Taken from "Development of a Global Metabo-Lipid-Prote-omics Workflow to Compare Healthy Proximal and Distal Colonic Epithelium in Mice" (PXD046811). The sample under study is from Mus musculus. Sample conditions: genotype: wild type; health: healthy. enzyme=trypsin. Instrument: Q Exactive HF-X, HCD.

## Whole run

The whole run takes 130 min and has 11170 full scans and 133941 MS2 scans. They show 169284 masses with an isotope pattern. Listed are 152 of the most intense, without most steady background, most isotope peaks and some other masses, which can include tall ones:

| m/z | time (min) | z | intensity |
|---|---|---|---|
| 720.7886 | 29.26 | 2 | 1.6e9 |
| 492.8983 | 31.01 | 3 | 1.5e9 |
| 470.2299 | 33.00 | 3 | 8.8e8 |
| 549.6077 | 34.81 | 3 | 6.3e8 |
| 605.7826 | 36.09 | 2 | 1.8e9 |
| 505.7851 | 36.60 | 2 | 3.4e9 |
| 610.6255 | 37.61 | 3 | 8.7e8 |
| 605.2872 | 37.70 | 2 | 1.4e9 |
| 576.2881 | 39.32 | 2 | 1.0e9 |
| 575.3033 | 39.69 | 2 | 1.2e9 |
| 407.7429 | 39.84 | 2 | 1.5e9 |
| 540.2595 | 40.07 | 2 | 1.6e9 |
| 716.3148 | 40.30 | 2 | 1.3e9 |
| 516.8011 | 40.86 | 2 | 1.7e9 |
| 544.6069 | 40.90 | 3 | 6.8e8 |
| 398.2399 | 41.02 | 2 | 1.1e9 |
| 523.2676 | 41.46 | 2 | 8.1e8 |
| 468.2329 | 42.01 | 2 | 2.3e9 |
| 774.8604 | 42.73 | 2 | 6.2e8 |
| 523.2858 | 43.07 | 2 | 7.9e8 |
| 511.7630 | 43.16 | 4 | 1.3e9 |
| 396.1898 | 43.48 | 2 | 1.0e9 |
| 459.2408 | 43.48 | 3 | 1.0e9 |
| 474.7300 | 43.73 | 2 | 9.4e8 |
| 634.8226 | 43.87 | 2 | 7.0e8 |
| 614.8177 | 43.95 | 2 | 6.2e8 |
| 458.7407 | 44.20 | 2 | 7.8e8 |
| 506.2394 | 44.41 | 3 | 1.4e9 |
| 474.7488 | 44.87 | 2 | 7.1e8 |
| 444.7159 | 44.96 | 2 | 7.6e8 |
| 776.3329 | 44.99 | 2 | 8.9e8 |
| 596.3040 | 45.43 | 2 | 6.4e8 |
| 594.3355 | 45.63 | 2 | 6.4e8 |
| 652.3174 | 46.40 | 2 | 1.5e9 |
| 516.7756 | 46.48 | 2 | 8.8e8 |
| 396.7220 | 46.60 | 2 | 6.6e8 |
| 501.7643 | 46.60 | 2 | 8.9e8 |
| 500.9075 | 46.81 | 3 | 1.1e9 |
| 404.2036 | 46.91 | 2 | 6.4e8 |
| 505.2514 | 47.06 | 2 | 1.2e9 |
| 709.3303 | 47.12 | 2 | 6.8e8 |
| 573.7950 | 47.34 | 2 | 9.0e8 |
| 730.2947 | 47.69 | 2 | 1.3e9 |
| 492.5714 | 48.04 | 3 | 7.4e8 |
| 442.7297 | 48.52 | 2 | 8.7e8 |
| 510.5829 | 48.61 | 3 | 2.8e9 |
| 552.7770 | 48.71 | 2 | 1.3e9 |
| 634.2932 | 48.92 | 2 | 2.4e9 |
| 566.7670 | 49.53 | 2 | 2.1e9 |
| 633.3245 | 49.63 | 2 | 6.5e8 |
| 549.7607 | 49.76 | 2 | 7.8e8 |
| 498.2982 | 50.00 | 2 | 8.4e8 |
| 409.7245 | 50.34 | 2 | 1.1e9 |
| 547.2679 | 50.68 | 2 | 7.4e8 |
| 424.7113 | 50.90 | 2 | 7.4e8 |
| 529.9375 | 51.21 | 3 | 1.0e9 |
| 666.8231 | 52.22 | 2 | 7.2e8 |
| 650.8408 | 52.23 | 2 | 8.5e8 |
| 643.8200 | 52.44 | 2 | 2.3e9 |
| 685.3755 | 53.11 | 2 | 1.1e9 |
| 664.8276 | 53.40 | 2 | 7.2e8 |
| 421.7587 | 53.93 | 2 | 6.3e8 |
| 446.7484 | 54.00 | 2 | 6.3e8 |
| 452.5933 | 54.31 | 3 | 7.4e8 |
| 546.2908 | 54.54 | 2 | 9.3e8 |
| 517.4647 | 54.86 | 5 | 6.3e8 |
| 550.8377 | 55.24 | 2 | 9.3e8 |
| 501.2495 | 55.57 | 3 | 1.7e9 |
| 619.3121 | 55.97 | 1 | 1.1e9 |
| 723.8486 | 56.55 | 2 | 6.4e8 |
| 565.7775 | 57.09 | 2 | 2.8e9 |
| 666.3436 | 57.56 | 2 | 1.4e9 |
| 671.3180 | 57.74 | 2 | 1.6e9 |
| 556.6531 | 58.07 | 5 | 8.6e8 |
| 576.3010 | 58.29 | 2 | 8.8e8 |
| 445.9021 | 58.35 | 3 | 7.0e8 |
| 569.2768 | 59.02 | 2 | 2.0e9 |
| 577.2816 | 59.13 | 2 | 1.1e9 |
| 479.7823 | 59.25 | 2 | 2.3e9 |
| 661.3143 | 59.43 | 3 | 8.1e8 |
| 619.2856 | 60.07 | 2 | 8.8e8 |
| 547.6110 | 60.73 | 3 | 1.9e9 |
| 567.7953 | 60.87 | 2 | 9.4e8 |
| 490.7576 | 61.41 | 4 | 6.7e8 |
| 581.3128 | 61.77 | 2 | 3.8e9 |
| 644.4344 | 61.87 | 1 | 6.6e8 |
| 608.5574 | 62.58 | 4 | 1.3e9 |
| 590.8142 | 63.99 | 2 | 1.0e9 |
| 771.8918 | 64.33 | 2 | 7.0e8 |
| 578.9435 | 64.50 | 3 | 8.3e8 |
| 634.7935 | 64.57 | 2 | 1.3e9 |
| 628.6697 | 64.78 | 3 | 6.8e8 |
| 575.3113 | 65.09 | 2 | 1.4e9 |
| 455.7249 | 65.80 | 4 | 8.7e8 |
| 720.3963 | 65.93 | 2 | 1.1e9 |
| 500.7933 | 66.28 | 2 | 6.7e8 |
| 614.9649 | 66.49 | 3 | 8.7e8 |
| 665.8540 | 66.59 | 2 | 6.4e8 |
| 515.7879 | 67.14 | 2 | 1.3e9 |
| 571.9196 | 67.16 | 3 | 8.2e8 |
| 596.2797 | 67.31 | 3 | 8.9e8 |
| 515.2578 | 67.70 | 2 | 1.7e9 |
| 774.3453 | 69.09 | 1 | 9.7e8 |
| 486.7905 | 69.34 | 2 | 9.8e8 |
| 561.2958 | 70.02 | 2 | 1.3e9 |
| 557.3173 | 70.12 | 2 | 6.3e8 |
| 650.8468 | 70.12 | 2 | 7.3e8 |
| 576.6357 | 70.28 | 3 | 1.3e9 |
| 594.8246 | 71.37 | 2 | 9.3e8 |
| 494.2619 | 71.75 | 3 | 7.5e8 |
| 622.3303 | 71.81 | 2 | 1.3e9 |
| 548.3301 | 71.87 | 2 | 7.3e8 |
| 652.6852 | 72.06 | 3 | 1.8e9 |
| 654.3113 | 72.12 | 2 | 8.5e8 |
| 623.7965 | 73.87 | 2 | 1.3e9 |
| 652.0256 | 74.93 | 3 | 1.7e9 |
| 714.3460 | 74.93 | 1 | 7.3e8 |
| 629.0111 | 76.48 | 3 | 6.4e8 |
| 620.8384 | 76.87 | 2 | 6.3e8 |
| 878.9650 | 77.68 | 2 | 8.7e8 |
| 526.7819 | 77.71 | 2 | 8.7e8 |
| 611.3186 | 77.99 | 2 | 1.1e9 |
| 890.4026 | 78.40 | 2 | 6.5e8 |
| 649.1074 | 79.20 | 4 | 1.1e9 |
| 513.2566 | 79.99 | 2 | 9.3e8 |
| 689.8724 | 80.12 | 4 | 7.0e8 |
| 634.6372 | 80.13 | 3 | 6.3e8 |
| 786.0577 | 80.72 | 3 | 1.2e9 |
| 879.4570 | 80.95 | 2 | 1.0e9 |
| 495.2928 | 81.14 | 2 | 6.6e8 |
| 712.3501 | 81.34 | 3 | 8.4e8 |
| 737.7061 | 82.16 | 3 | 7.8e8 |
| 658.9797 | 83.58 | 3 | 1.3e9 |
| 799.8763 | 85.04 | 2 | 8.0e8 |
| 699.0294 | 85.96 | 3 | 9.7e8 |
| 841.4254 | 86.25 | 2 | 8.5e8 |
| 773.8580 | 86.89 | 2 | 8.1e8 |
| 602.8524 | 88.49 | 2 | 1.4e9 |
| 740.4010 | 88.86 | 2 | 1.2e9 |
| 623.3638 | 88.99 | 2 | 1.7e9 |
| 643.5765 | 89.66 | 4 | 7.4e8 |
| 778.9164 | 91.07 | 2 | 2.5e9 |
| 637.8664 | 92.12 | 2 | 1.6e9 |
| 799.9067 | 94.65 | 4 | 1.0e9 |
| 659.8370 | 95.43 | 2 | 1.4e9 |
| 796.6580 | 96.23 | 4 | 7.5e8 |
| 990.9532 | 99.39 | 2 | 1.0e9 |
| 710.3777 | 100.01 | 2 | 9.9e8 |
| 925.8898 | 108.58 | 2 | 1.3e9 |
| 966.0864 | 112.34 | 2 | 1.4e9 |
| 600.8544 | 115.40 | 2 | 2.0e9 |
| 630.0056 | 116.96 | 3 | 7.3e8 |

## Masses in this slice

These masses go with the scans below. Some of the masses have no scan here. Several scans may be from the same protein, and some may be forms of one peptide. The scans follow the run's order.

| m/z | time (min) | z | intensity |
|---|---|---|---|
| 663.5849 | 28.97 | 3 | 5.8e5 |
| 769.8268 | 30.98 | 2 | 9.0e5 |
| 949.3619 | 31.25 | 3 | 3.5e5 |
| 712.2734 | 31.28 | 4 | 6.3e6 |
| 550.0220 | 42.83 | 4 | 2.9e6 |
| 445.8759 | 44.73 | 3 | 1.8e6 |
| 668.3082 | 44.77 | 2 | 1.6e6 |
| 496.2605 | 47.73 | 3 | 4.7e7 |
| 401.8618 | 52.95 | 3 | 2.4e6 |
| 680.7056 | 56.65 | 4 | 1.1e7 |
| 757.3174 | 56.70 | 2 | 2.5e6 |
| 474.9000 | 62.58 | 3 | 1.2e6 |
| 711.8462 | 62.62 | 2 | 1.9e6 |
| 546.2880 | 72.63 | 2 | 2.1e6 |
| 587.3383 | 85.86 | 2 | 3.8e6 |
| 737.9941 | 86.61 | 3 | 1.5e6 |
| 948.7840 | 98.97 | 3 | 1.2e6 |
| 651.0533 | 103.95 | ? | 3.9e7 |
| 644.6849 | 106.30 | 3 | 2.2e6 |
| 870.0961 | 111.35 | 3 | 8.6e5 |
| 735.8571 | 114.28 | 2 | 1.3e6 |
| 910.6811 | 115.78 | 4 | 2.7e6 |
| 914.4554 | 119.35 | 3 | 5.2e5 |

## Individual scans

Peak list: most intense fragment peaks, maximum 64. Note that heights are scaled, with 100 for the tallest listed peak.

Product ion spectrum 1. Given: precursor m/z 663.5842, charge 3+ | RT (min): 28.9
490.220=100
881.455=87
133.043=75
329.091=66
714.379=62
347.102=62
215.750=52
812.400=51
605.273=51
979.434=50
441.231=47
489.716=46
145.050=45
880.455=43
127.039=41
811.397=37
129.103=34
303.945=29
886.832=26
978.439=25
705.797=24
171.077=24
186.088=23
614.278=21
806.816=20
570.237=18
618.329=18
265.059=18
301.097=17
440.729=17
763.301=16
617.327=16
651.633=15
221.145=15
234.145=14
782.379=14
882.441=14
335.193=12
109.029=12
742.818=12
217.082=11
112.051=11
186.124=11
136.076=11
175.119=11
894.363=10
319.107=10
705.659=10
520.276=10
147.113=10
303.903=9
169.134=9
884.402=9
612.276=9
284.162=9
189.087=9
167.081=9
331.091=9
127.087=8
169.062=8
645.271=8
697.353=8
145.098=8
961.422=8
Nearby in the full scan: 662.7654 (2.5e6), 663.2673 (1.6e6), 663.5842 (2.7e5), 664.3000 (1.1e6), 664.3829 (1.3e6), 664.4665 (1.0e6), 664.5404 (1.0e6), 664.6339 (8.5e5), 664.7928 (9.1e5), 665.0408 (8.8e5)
Identified fragments: 175.119 (y1 +R); 894.363 (y7); 705.797 (y12++); 763.301 (y13++ +D); 806.816 (y14++ +S); 886.832 (y15++ +C(+57.02)); 217.082 (b2 +TD); 189.087 (a2); 133.043 (C(cam) immonium)
Proposed sequence: TDC(+57.02)SDGSDEKNC(+57.02)DC(+57.02)GLR
Estimated confidence: good
Protein: Suppressor of tumorigenicity 14 protein homolog (St14, P56677)

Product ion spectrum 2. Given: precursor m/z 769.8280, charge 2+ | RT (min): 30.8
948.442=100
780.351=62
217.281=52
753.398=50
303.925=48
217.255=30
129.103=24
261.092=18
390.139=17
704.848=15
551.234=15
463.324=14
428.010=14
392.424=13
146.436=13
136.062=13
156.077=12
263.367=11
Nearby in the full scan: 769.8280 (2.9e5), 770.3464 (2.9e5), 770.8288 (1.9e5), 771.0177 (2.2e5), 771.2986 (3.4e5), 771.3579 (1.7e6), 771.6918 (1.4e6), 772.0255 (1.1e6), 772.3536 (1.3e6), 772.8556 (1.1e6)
Identified fragments: 780.351 (y7); 948.442 (y9 +PA); 261.092 (b2 +ME); 390.139 (b3 +E); 129.103 (y1-H2O)
Proposed sequence: MEESNPAPTSC(+57.02)TSK
Estimated confidence: good
Protein: FYVE, RhoGEF and PH domain-containing protein 4 (Fgd4, Q91ZT5)

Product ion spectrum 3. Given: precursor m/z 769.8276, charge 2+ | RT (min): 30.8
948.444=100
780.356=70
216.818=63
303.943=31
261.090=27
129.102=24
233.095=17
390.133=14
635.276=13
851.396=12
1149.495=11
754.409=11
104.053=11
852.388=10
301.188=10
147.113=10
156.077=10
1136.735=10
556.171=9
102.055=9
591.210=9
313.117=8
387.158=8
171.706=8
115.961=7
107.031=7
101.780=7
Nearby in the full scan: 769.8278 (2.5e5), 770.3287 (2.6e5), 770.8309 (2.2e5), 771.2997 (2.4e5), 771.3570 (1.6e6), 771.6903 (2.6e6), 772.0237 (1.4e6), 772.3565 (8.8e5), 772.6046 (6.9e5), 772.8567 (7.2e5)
The same precursor as scan 2 and at about the same time. The peaks in common include that scan's b2, b3, y7 and y9.
Identified fragments: 147.113 (y1 +K); 780.356 (y7); 851.396 (y8 +A); 948.444 (y9 +P); 261.090 (b2 +ME); 390.133 (b3 +E); 591.210 (b5 +SN); 129.102 (y1-H2O); 233.095 (a2); 102.055 (E immonium); 104.053 (M immonium)
Proposed sequence: MEESNPAPTSC(+57.02)TSK
Estimated confidence: good
Protein: FYVE, RhoGEF and PH domain-containing protein 4 (Fgd4, Q91ZT5)

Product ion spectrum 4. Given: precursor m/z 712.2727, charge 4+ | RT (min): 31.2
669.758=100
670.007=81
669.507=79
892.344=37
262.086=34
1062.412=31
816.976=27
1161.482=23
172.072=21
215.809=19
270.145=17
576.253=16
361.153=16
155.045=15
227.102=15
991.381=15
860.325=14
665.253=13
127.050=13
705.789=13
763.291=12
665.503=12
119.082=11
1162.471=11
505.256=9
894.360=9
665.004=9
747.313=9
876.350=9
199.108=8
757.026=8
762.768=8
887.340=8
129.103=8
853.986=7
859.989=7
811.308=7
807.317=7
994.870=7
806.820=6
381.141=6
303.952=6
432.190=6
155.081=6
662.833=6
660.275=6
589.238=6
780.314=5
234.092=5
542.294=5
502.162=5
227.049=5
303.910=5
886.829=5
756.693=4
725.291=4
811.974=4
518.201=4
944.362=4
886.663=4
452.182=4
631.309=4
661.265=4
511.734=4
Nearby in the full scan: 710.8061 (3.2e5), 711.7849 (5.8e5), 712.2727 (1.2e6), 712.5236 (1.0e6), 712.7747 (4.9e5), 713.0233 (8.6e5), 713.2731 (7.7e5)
Compared with scan 1, this peptide measures about 857.33 Da heavier. Recurring here: scan 1's y7, y12++, y13++, y14++ and y15++.
Identified fragments: 505.256 (y4); 780.314 (y6 +C(+57.02)D); 894.360 (y7 +N); 511.734 (y8++ +K); 576.253 (y9++ +E); 705.789 (y12++ +GSD); 763.291 (y13++ +D); 806.820 (y14++ +S); 886.829 (y15++ +C(+57.02)); 944.362 (y16++ +D); 994.870 (y17++ +T); 725.291 (y19+++ +GK); 816.976 (y21+++ +C(+57.02)D); 859.989 (y22+++ +E); 892.344 (y23+++ +P); 669.507 (y23++++); 172.072 (b2 +GN); 876.350 (y7-H2O); 155.045 (b2-NH3); 381.141 (b4-NH3); 502.162 (internal PEC(+57.02)D); 518.201 (internal KNC(+57.02)D); 669.758 (y23++++ iso1); 670.007 (y23++++ iso2); 807.317 (y14++ iso1); 860.325 (y22+++ iso1)
Proposed sequence: GNPEC(+57.02)DGKTDC(+57.02)SDGSDEKNC(+57.02)DC(+57.02)GLR
Estimated confidence: firm
Protein: Suppressor of tumorigenicity 14 protein homolog (St14, P56677)

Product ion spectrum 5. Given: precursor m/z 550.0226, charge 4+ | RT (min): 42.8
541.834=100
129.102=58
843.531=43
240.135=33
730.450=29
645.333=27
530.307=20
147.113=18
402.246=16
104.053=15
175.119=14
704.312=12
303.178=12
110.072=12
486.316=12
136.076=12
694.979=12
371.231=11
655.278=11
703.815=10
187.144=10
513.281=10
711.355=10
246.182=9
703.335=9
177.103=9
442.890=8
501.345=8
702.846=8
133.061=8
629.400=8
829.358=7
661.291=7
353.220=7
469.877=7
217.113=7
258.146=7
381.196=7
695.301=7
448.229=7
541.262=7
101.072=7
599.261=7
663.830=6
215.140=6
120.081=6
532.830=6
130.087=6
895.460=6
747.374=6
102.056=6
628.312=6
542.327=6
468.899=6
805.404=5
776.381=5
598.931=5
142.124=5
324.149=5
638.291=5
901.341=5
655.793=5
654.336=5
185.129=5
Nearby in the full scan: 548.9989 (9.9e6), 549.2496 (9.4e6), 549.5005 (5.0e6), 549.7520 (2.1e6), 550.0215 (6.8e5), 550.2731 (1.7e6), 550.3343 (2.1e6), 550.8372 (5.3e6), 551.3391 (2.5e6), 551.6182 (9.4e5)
Identified fragments: 175.119 (y1 +R); 303.178 (y2 +Q); 402.246 (y3 +V); 530.307 (y4 +Q); 645.333 (y5 +D); 776.381 (y6 +M); 654.336 (b11++); 711.355 (b12++ +N); 513.281 (y4-NH3); 628.312 (y5-NH3); 702.846 (b12-NH3++); 101.072 (Q immonium); 102.056 (E immonium); 104.053 (M immonium); 110.072 (H immonium)
Proposed sequence: KAENHELKVEENMDQVQR
Estimated confidence: good
Protein: Polypeptide N-acetylgalactosaminyltransferase 5 (Galnt5, Q8C102)
Probably co-isolated: EKLTQAAIVK (2+), giving 147.113 (y1); 246.182 (y2); 258.146 (b2); 371.231 (b3); 501.345 (y5); 629.400 (y6); 730.450 (y7); 843.531 (y8)

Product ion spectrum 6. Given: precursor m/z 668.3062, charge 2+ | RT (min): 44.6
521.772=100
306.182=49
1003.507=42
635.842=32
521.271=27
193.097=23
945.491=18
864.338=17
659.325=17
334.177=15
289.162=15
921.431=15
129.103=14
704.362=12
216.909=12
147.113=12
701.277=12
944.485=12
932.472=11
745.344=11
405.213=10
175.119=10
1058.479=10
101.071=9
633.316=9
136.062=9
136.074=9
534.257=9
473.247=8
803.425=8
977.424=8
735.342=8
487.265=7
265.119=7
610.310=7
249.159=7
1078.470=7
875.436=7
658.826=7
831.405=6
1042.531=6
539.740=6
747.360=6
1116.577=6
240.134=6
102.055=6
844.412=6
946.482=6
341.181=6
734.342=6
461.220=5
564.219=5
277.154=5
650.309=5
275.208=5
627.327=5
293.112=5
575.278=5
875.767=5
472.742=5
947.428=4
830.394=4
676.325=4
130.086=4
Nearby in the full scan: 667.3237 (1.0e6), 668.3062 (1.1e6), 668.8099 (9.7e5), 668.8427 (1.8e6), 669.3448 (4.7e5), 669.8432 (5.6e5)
Identified fragments: 175.119 (y1 +R); 289.162 (y2 +N); 564.219 (y4 +C(+57.02)D); 701.277 (y5 +H); 864.338 (y6 +Y); 977.424 (y7 +L); 1078.470 (y8 +T); 539.740 (y8++); 240.134 (b3-H2O); 341.181 (b4-H2O); 136.074 (Y immonium)
Proposed sequence: GSLTLYHC(+57.02)DNR
Estimated confidence: good
Protein: Polypeptide N-acetylgalactosaminyltransferase 5 (Galnt5, Q8C102)

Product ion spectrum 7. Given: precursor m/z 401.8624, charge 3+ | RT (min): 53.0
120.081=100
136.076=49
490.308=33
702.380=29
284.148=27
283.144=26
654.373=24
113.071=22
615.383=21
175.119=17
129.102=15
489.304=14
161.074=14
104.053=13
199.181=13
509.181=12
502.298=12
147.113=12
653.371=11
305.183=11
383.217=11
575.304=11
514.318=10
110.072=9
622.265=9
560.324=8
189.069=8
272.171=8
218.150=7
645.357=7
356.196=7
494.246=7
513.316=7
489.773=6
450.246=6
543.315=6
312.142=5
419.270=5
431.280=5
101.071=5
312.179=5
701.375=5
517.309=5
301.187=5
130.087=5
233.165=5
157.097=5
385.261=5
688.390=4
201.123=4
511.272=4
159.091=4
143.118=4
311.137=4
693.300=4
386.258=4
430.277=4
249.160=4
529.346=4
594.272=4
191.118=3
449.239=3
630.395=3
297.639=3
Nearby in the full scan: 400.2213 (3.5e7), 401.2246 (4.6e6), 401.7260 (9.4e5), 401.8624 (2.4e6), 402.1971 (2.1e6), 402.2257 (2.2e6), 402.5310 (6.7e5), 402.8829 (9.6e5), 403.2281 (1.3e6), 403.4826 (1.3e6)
Identified fragments: 175.119 (y1 +R); 312.179 (y2 +H); 383.217 (y3 +A); 511.272 (y4 +Q); 509.181 (b4); 622.265 (b5 +I); 693.300 (b6 +A); 494.246 (y4-NH3); 283.144 (y5-NH3++); 594.272 (a5); 101.071 (Q immonium); 110.072 (H immonium)
Proposed sequence: C(+39.99)LHDIAQAHR
Estimated confidence: tentative
Protein: Proline-rich AKT1 substrate 1 (Akt1s1, Q9D1F4), if the peptide is right

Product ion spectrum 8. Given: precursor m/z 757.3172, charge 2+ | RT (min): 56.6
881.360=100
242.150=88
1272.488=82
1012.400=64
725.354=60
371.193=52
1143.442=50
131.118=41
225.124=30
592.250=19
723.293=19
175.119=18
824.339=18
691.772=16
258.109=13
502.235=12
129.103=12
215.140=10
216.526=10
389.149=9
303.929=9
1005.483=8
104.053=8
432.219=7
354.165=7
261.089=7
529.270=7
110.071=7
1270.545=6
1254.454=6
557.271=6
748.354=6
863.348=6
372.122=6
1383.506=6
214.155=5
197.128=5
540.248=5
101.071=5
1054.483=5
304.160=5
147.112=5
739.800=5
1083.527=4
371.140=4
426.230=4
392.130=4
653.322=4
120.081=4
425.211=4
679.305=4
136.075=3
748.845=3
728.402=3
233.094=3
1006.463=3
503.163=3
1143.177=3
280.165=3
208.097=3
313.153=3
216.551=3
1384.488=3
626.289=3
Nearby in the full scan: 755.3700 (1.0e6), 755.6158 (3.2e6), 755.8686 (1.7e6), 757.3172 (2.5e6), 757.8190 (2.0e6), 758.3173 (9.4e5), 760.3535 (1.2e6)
Identified fragments: 175.119 (y1 +R); 304.160 (y2 +E); 432.219 (y3 +Q); 592.250 (y4 +C(+57.02)); 723.293 (y5 +M); 824.339 (y6 +T); 881.360 (y7 +G); 1012.400 (y8 +M); 1143.442 (y9 +M); 1272.488 (y10 +E); 242.150 (b2 +LQ); 371.193 (b3 +E); 502.235 (b4 +M); 863.348 (y7-H2O); 1383.506 (y11-NH3); 691.772 (y11-H2O++); 225.124 (b2-NH3); 354.165 (b3-NH3); 214.155 (a2); 233.094 (internal TM); 258.109 (internal QE); 261.089 (internal EM); 371.140 (internal QEM-H2O); 389.149 (internal QEM); 392.130 (internal EMM); 101.071 (Q immonium); 104.053 (M immonium)
Proposed sequence: LQEMMGTMC(+57.02)QER
Estimated confidence: firm
Protein: tRNA N6-adenosine threonylcarbamoyltransferase (Osgep, Q8BWU5)

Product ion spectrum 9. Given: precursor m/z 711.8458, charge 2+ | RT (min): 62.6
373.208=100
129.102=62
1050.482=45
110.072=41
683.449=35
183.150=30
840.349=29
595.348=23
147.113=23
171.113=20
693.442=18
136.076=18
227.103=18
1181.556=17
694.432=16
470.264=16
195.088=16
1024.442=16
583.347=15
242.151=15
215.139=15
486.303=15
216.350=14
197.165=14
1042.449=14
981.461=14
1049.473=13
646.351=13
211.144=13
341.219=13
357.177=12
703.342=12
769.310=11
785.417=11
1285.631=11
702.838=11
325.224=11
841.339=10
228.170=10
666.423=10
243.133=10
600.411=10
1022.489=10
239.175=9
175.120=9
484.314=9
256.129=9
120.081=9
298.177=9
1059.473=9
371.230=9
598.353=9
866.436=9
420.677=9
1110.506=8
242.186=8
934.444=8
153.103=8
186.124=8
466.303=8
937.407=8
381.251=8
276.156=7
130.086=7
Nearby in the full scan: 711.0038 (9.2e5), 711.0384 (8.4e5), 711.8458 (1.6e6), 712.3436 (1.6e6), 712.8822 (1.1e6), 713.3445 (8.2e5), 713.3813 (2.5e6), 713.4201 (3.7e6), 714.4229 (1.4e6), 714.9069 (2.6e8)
Identified fragments: 147.113 (y1 +K); 276.156 (y2 +E); 373.208 (y3 +P); 583.347 (y5 +PI); 1285.631 (y11); 195.088 (b2 +HG); 769.310 (b6); 840.349 (b7 +A); 420.677 (b7++); 937.407 (b8 +P); 1050.482 (b9 +I); 129.102 (y1-H2O); 130.086 (y1-NH3); 1022.489 (a9); 702.838 (prec-H2O++); 381.251 (internal VAPI); 110.072 (H immonium); 703.342 (prec-H2O++ iso1)
Proposed sequence: HGEWC(+57.02)VAPIPEK
Estimated confidence: firm
Protein: Polypeptide N-acetylgalactosaminyltransferase 5 (Galnt5, Q8C102)
Probably co-isolated: ELAEDGYSGVEVR (2+), giving 175.120 (y1); 243.133 (b2); 646.351 (y6); 866.436 (y8); 981.461 (y9); 1110.506 (y10)

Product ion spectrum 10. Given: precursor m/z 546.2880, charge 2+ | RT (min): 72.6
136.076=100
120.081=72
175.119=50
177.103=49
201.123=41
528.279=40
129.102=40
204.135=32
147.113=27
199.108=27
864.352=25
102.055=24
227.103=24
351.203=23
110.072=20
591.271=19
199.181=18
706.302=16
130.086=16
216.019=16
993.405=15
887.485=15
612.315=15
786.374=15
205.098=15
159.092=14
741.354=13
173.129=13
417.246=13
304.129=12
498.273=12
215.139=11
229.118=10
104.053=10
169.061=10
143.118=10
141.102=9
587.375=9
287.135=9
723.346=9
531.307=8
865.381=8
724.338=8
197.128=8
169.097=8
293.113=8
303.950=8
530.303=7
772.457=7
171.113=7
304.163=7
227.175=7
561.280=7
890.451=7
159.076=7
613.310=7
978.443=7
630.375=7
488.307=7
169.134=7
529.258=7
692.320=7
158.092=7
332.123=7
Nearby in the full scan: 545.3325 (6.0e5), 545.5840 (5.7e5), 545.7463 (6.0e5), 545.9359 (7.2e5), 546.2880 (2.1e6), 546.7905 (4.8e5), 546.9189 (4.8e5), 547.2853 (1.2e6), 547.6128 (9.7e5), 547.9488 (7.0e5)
Identified fragments: 147.113 (y1 +K); 488.307 (y4 +ELV); 587.375 (y5 +V); 772.457 (y7 +NA); 887.485 (y8 +D); 205.098 (b2 +GF); 129.102 (y1-H2O); 130.086 (y1-NH3); 177.103 (a2); 102.055 (E immonium); 120.081 (F immonium)
Proposed sequence: GFDNAVELVK
Estimated confidence: good
Protein: FYVE, RhoGEF and PH domain-containing protein 4 (Fgd4, Q91ZT5)
Probably co-isolated: EGYENFFGK (2+), giving 204.135 (y2); 351.203 (y3); 498.273 (y4); 612.315 (y5); 741.354 (y6)

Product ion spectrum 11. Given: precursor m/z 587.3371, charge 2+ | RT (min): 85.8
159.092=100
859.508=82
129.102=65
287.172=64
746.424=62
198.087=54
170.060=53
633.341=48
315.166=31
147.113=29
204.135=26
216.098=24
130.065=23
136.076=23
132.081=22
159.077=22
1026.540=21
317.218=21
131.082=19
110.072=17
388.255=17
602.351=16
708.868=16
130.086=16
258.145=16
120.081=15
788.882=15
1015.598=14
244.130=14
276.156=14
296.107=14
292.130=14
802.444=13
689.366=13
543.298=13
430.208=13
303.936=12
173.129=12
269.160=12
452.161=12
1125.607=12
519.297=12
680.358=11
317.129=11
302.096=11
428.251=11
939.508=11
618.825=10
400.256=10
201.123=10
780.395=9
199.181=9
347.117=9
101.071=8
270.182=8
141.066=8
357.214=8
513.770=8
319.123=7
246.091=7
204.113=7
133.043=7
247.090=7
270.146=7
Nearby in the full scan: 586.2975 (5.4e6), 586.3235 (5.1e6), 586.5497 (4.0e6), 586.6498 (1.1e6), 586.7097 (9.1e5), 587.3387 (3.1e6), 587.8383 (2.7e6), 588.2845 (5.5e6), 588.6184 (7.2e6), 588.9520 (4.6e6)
Identified fragments: 147.113 (y1 +K); 204.135 (y2 +G); 317.218 (y3 +L); 388.255 (y4 +A); 519.297 (y5 +M); 633.341 (y6 +N); 746.424 (y7 +I); 859.508 (y8 +L); 1015.598 (y10 +GV); 159.077 (b2 +AS); 216.098 (b3 +G); 315.166 (b4 +V); 428.251 (b5 +L); 129.102 (y1-H2O); 130.086 (y1-NH3); 141.066 (b2-H2O); 198.087 (b3-H2O); 131.082 (a2); 287.172 (a4); 400.256 (a5); 244.130 (internal SGV); 270.182 (internal GVL); 317.129 (internal NMA); 357.214 (internal SGVL)
Proposed sequence: ASGVLINMALGK
Estimated confidence: firm
Protein: Polypeptide N-acetylgalactosaminyltransferase 5 (Galnt5, Q8C102)
Probably co-isolated: WC(+57.02)YQVSHLNWLEK (3+), giving 276.156 (y2); 347.117 (b2); 689.366 (y5); 802.444 (y6); 939.508 (y7); 1026.540 (y8); 1125.607 (y9)

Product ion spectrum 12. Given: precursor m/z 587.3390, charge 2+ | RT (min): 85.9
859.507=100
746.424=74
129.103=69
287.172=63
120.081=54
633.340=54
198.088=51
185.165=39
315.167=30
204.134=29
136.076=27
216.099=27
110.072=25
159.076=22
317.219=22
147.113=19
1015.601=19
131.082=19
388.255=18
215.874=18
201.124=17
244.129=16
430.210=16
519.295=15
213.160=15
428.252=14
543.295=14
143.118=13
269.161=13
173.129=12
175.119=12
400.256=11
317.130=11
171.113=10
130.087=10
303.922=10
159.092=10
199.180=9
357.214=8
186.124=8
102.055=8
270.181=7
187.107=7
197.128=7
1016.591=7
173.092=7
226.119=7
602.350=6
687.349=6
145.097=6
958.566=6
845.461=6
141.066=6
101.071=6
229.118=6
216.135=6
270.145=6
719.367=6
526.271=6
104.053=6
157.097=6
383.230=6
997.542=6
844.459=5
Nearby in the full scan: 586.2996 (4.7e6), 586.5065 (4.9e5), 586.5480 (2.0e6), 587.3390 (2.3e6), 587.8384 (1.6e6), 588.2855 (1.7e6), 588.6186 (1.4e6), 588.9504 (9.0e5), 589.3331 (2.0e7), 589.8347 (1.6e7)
Same precursor as scan 11 and at about the same time. The peaks in common include scan 11's y2, y3, y4, y5, y6, y7, y8 and y10.
Identified fragments: 147.113 (y1 +K); 204.134 (y2 +G); 317.219 (y3 +L); 388.255 (y4 +A); 519.295 (y5 +M); 633.340 (y6 +N); 746.424 (y7 +I); 859.507 (y8 +L); 1015.601 (y10 +GV); 159.076 (b2 +AS); 216.099 (b3 +G); 315.167 (b4 +V); 428.252 (b5 +L); 129.103 (y1-H2O); 130.087 (y1-NH3); 186.124 (y2-H2O); 187.107 (y2-NH3); 141.066 (b2-H2O); 198.088 (b3-H2O); 131.082 (a2); 287.172 (a4); 400.256 (a5); 143.118 (internal LG-CO); 157.097 (internal GV); 171.113 (internal LG); 185.165 (internal VL-CO); 213.160 (internal VL); 226.119 (internal SGV-H2O); 244.129 (internal SGV); 270.181 (internal GVL); 317.130 (internal NMA); 357.214 (internal SGVL); 430.210 (internal INMA); 104.053 (M immonium)
Proposed sequence: ASGVLINMALGK
Estimated confidence: firm
Protein: Polypeptide N-acetylgalactosaminyltransferase 5 (Galnt5, Q8C102)

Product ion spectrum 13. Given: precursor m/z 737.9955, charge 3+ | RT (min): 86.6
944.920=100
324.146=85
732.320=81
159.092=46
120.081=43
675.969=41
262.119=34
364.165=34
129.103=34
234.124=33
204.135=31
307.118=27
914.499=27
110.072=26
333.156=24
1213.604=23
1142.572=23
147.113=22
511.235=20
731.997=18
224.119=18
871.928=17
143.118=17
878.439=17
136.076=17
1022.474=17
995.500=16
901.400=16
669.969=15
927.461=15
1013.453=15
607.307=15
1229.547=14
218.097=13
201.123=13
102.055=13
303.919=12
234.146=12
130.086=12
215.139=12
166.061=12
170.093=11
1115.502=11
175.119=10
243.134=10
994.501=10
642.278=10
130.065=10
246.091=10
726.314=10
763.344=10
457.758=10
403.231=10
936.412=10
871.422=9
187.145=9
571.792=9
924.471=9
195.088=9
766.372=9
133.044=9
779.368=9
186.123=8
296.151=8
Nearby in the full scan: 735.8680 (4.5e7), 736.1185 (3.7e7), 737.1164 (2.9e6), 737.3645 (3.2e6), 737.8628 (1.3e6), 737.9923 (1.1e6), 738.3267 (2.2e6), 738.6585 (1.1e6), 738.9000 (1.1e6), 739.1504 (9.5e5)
Identified fragments: 147.113 (y1 +K); 204.135 (y2 +G); 364.165 (y3 +C(+57.02)); 511.235 (y4 +F); 642.278 (y5 +M); 901.400 (y14++); 944.920 (y15++ +S); 1013.453 (y16++ +H); 675.969 (y16+++); 324.146 (b2 +WH); 129.103 (y1-H2O); 130.086 (y1-NH3); 186.123 (y2-H2O); 936.412 (y15-NH3++); 296.151 (a2); 731.997 (prec-H2O+++); 732.320 (prec-NH3+++); 102.055 (E immonium); 110.072 (H immonium); 120.081 (F immonium); 133.044 (C(cam) immonium); 159.092 (W immonium)
Proposed sequence: WHSGERPFIC(+57.02)NWMFC(+57.02)GK
Estimated confidence: firm
Protein: Transcription factor Sp3 (Sp3, O70494)

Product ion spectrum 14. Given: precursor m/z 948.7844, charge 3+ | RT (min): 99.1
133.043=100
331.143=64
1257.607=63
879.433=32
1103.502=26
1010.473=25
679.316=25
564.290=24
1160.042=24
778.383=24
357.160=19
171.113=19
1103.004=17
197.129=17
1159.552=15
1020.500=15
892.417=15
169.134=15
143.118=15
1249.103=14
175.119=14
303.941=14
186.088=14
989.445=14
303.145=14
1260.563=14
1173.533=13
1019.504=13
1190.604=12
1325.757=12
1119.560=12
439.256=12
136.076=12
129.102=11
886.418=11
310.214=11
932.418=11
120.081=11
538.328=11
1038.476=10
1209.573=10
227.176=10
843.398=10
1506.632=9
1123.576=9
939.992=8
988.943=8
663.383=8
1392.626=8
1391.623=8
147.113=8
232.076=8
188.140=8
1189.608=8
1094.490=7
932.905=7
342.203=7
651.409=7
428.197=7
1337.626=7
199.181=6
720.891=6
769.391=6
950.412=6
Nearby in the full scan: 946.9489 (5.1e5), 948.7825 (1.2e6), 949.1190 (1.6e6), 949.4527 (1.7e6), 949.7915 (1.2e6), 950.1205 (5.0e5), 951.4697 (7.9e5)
Identified fragments: 175.119 (y1 +R); 564.290 (y4 +NFQ); 679.316 (y5 +D); 778.383 (y6 +V); 879.433 (y7 +T); 1010.473 (y8 +M); 1173.533 (y9 +Y); 1260.563 (y10 +S); 1391.623 (y11 +M); 1506.632 (y12 +D); 988.943 (y16++); 1038.476 (y17++ +V); 1103.004 (y18++ +E); 1159.552 (y19++ +I); 1257.607 (y21++ +PV); 1337.626 (y22++ +C(+57.02)); 171.113 (b2 +VA); 331.143 (b3 +C(+57.02)); 428.197 (b4 +P); 769.391 (b7 +VIE); 1094.490 (y18-NH3++); 1249.103 (y21-NH3++); 143.118 (a2); 303.145 (a3); 169.134 (internal PV-CO); 197.129 (internal PV); 232.076 (internal AC(+57.02)); 310.214 (internal PVI); 342.203 (internal VIE); 357.160 (internal C(+57.02)PV); 439.256 (internal PVIE); 538.328 (internal PVIEV); 651.409 (internal PVIEVI); 120.081 (F immonium); 133.043 (C(cam) immonium); 136.076 (Y immonium); 989.445 (y16++ iso1); 1103.502 (y18++ iso1); 1392.626 (y11 iso1)
Proposed sequence: VAC(+57.02)PVIEVINDKDMSYMTVDNFQR
Estimated confidence: firm
Protein: Polypeptide N-acetylgalactosaminyltransferase 5 (Galnt5, Q8C102)

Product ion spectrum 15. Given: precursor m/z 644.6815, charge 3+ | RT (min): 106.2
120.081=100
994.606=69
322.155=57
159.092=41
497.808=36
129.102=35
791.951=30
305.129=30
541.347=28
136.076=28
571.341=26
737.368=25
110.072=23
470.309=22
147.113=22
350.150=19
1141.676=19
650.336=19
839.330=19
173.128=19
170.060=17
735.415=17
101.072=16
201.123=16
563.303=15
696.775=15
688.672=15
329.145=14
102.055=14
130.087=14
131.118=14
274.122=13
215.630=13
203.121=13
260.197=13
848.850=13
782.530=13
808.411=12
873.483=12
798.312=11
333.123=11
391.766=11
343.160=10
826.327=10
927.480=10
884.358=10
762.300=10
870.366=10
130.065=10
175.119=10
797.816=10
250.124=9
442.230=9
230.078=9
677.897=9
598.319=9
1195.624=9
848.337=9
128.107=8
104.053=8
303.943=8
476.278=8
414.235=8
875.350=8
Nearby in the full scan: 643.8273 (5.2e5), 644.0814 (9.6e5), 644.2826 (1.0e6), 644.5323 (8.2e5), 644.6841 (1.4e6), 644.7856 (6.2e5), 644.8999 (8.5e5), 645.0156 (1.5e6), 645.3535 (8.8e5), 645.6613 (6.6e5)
Identified fragments: 175.119 (y1 +R); 470.309 (y4 +PVV); 541.347 (y5 +A); 782.530 (y7 +LK); 391.766 (y7++); 994.606 (y9 +PD); 497.808 (y9++); 1141.676 (y10 +F); 571.341 (y10++); 677.897 (y12++ +NV); 735.415 (y13++ +D); 791.951 (y14++ +L); 873.483 (y15++ +Y); 350.150 (b2 +WY); 322.155 (a2); 230.078 (internal DN); 329.145 (internal DNV); 343.160 (internal LDN); 442.230 (internal LDNV); 120.081 (F immonium); 136.076 (Y immonium); 159.092 (W immonium)
Proposed sequence: WYLDNVFPDLKAPVVR
Estimated confidence: good
Protein: Polypeptide N-acetylgalactosaminyltransferase 5 (Galnt5, Q8C102)

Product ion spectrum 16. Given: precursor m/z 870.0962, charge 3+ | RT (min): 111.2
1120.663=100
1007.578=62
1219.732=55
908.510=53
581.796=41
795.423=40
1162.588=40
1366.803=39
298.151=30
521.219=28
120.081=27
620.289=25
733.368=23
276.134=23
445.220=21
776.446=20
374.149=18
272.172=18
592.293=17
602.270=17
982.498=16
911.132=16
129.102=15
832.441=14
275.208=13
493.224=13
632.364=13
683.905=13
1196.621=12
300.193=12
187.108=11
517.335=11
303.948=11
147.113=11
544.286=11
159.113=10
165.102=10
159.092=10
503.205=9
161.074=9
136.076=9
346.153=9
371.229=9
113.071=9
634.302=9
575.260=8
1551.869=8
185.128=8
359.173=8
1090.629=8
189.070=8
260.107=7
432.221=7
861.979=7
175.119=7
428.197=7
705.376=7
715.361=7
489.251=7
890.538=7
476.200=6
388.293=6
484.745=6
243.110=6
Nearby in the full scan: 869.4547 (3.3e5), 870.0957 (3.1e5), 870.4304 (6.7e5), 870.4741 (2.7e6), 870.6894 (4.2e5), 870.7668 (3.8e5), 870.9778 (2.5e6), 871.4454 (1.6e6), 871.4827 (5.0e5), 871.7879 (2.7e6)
Identified fragments: 175.119 (y1 +R); 484.745 (y8++); 1162.588 (y10 +PP); 581.796 (y10++); 187.108 (b2 +SV); 300.193 (b3 +I); 371.229 (b4 +A); 159.113 (a2); 120.081 (F immonium); 136.076 (Y immonium); 159.092 (W immonium)
Proposed sequence: SVIAYYWSEFSIPPHLAEEVDR
Estimated confidence: tentative
Protein: Suppressor of tumorigenicity 14 protein homolog (St14, P56677), if the peptide is right

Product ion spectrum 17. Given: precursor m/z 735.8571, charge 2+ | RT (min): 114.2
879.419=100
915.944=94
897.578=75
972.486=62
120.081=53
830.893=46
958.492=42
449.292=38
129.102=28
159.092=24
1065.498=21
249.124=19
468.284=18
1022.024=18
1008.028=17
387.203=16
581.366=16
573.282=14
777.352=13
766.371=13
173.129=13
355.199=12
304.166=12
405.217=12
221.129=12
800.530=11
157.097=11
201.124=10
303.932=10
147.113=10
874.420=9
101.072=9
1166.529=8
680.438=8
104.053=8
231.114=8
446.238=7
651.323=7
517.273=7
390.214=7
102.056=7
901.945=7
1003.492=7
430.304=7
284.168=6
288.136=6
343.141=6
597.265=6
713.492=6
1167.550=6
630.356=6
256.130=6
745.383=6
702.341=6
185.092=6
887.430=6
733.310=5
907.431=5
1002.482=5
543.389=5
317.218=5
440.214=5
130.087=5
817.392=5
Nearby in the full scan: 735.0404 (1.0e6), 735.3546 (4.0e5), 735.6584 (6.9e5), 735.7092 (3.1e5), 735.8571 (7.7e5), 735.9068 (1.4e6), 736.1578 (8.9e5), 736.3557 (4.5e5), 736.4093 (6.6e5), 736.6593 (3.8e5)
Identified fragments: 147.113 (y1 +K); 390.214 (y3 +GW); 651.323 (y5 +NF); 879.419 (y7 +PM); 440.214 (y7++); 1065.498 (y8 +W); 157.097 (b2 +GV); 304.166 (b3 +F); 405.217 (b4 +T); 130.087 (y1-NH3); 387.203 (b4-H2O); 573.282 (b5-H2O); 129.102 (a2); 343.141 (internal PMN); 733.310 (internal PMNFGW); 104.053 (M immonium); 120.081 (F immonium); 159.092 (W immonium)
Proposed sequence: GVFTWPMNFGWK selected as M+1
Estimated confidence: firm
Protein: Polypeptide N-acetylgalactosaminyltransferase 5 (Galnt5, Q8C102)

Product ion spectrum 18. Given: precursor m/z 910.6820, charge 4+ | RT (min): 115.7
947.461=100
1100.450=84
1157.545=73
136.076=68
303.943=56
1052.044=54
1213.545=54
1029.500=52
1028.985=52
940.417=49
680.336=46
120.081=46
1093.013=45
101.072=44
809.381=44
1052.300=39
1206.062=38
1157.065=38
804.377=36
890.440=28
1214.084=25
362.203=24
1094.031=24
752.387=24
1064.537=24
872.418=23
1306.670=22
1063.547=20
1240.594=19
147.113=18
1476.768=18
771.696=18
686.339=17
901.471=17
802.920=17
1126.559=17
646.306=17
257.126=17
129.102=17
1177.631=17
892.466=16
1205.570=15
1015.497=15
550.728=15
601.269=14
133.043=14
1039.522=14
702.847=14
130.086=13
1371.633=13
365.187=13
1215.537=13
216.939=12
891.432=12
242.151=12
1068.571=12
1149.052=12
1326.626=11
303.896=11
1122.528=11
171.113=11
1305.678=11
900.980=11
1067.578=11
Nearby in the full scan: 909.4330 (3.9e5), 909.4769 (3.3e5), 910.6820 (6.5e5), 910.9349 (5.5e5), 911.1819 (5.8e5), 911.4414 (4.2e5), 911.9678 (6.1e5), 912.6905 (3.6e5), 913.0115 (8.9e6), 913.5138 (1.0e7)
Identified fragments: 147.113 (y1 +K); 362.203 (y3 +SQ); 680.336 (y6 +GNF); 809.381 (y7 +E); 940.417 (y8 +M); 1100.450 (y9 +C(+57.02)); 550.728 (y9++); 1213.545 (y10 +L); 1326.626 (y11 +L); 601.269 (b6); 1039.522 (b10); 646.306 (b12++ +DH); 702.847 (b13++ +I); 752.387 (b14++ +V); 890.440 (b16++ +FE); 947.461 (b17++ +N); 1028.985 (b18++ +Y); 686.339 (b18+++); 1093.013 (b19++ +Q); 1157.065 (b20++ +Q); 771.696 (b20+++); 129.102 (y1-H2O); 130.086 (y1-NH3); 242.151 (internal QL); 257.126 (internal QQ); 101.072 (Q immonium); 120.081 (F immonium); 133.043 (C(cam) immonium); 136.076 (Y immonium)
Proposed sequence: SASAFHPELVDHIVFENYQQLLC(+57.02)MEGNFSQK selected as M+1
Estimated confidence: tentative
Runners-up: SASAFHPELVDHIVFENYQQ(+0.98)LLC(+57.02)MEGNFSQK (tentative); SASAFHPELVDHIVFENYQ(+0.98)QLLC(+57.02)MEGNFSQK (speculative)
A deamidated peptide is hard to tell from a heavier isotope of the unmodified one.
Protein: Polypeptide N-acetylgalactosaminyltransferase 5 (Galnt5, Q8C102)

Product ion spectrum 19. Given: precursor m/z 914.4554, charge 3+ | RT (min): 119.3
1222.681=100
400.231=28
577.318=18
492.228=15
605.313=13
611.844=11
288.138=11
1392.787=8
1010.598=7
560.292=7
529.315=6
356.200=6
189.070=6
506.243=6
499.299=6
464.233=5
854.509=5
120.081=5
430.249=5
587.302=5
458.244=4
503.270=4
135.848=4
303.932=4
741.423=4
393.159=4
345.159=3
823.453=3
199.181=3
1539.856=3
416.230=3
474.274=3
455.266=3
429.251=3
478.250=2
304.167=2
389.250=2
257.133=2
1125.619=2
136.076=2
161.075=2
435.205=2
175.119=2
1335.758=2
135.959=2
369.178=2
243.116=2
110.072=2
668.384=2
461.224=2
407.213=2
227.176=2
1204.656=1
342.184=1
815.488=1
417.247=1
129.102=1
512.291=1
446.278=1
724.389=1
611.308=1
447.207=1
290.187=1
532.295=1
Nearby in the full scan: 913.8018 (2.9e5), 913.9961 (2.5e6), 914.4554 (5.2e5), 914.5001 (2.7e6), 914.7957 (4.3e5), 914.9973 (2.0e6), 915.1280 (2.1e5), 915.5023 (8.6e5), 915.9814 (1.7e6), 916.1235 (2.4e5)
Identified fragments: 815.488 (y7); 227.176 (b2 +II); 129.102 (y1-H2O); 199.181 (a2); 110.072 (H immonium); 120.081 (F immonium); 136.076 (Y immonium)
Proposed sequence: IITHPSFNDFTFDYDIALLELEK
Estimated confidence: tentative
Protein: Suppressor of tumorigenicity 14 protein homolog (St14, P56677), if the peptide is right
Probably co-isolated: GMVFGIPDGVLELVPQR (2+), giving 175.119 (y1); 189.070 (b2); 288.138 (b3); 400.231 (y3); 435.205 (b4); 492.228 (b5); 499.299 (y4); 605.313 (b6); 741.423 (y6); 854.509 (y7); 1010.598 (y9); 1125.619 (y10); 1222.681 (y11); 1335.758 (y12); 1392.787 (y13); 1539.856 (y14)

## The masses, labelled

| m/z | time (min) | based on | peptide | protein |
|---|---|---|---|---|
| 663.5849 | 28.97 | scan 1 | TDC(+57.02)SDGSDEKNC(+57.02)DC(+57.02)GLR | St14 |
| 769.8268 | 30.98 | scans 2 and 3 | MEESNPAPTSC(+57.02)TSK | Fgd4 |
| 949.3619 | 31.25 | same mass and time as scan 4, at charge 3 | GNPEC(+57.02)DGKTDC(+57.02)SDGSDEKNC(+57.02)DC(+57.02)GLR | St14 |
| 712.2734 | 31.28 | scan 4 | GNPEC(+57.02)DGKTDC(+57.02)SDGSDEKNC(+57.02)DC(+57.02)GLR | St14 |
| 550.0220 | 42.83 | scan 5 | KAENHELKVEENMDQVQR | Galnt5 |
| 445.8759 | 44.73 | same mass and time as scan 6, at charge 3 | GSLTLYHC(+57.02)DNR | Galnt5 |
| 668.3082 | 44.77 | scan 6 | GSLTLYHC(+57.02)DNR | Galnt5 |
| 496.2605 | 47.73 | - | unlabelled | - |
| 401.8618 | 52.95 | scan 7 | C(+39.99)LHDIAQAHR (only a guess) | Akt1s1, if the peptide is right |
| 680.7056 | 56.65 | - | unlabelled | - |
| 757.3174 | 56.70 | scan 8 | LQEMMGTMC(+57.02)QER | Osgep |
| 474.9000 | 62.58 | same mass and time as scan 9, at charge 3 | HGEWC(+57.02)VAPIPEK | Galnt5 |
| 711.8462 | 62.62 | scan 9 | HGEWC(+57.02)VAPIPEK | Galnt5 |
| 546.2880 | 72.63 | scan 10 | GFDNAVELVK | Fgd4 |
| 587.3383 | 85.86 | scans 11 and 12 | ASGVLINMALGK | Galnt5 |
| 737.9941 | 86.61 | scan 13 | WHSGERPFIC(+57.02)NWMFC(+57.02)GK | Sp3 |
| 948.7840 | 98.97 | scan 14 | VAC(+57.02)PVIEVINDKDMSYMTVDNFQR | Galnt5 |
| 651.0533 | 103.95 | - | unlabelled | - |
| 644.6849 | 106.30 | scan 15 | WYLDNVFPDLKAPVVR | Galnt5 |
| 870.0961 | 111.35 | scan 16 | SVIAYYWSEFSIPPHLAEEVDR (uncertain) | St14, if the peptide is right |
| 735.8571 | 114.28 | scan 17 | GVFTWPMNFGWK selected as M+1 | Galnt5 |
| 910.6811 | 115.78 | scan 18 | SASAFHPELVDHIVFENYQQLLC(+57.02)MEGNFSQK selected as M+1 (uncertain) | Galnt5 |
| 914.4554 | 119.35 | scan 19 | IITHPSFNDFTFDYDIALLELEK (uncertain) | St14, if the peptide is right |

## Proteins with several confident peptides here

- Scans 1 and 4: 2 peptides of Suppressor of tumorigenicity 14 protein homolog (St14, P56677). These scans cover residues 583-607 of its 855 residues. Scans 16 and 19 may belong here too.
- Scans 2, 3 and 10: 2 peptides of FYVE, RhoGEF and PH domain-containing protein 4 (Fgd4, Q91ZT5). These scans cover residues 1-14 and 305-314 of its 766 residues.
- Scans 5, 6, 9, 11, 12, 14, 15, 17 and 18: 8 peptides of Polypeptide N-acetylgalactosaminyltransferase 5 (Galnt5, Q8C102). These scans cover residues 89-106, 602-637, 784-811, 844-866 and 876-906 of its 930 residues.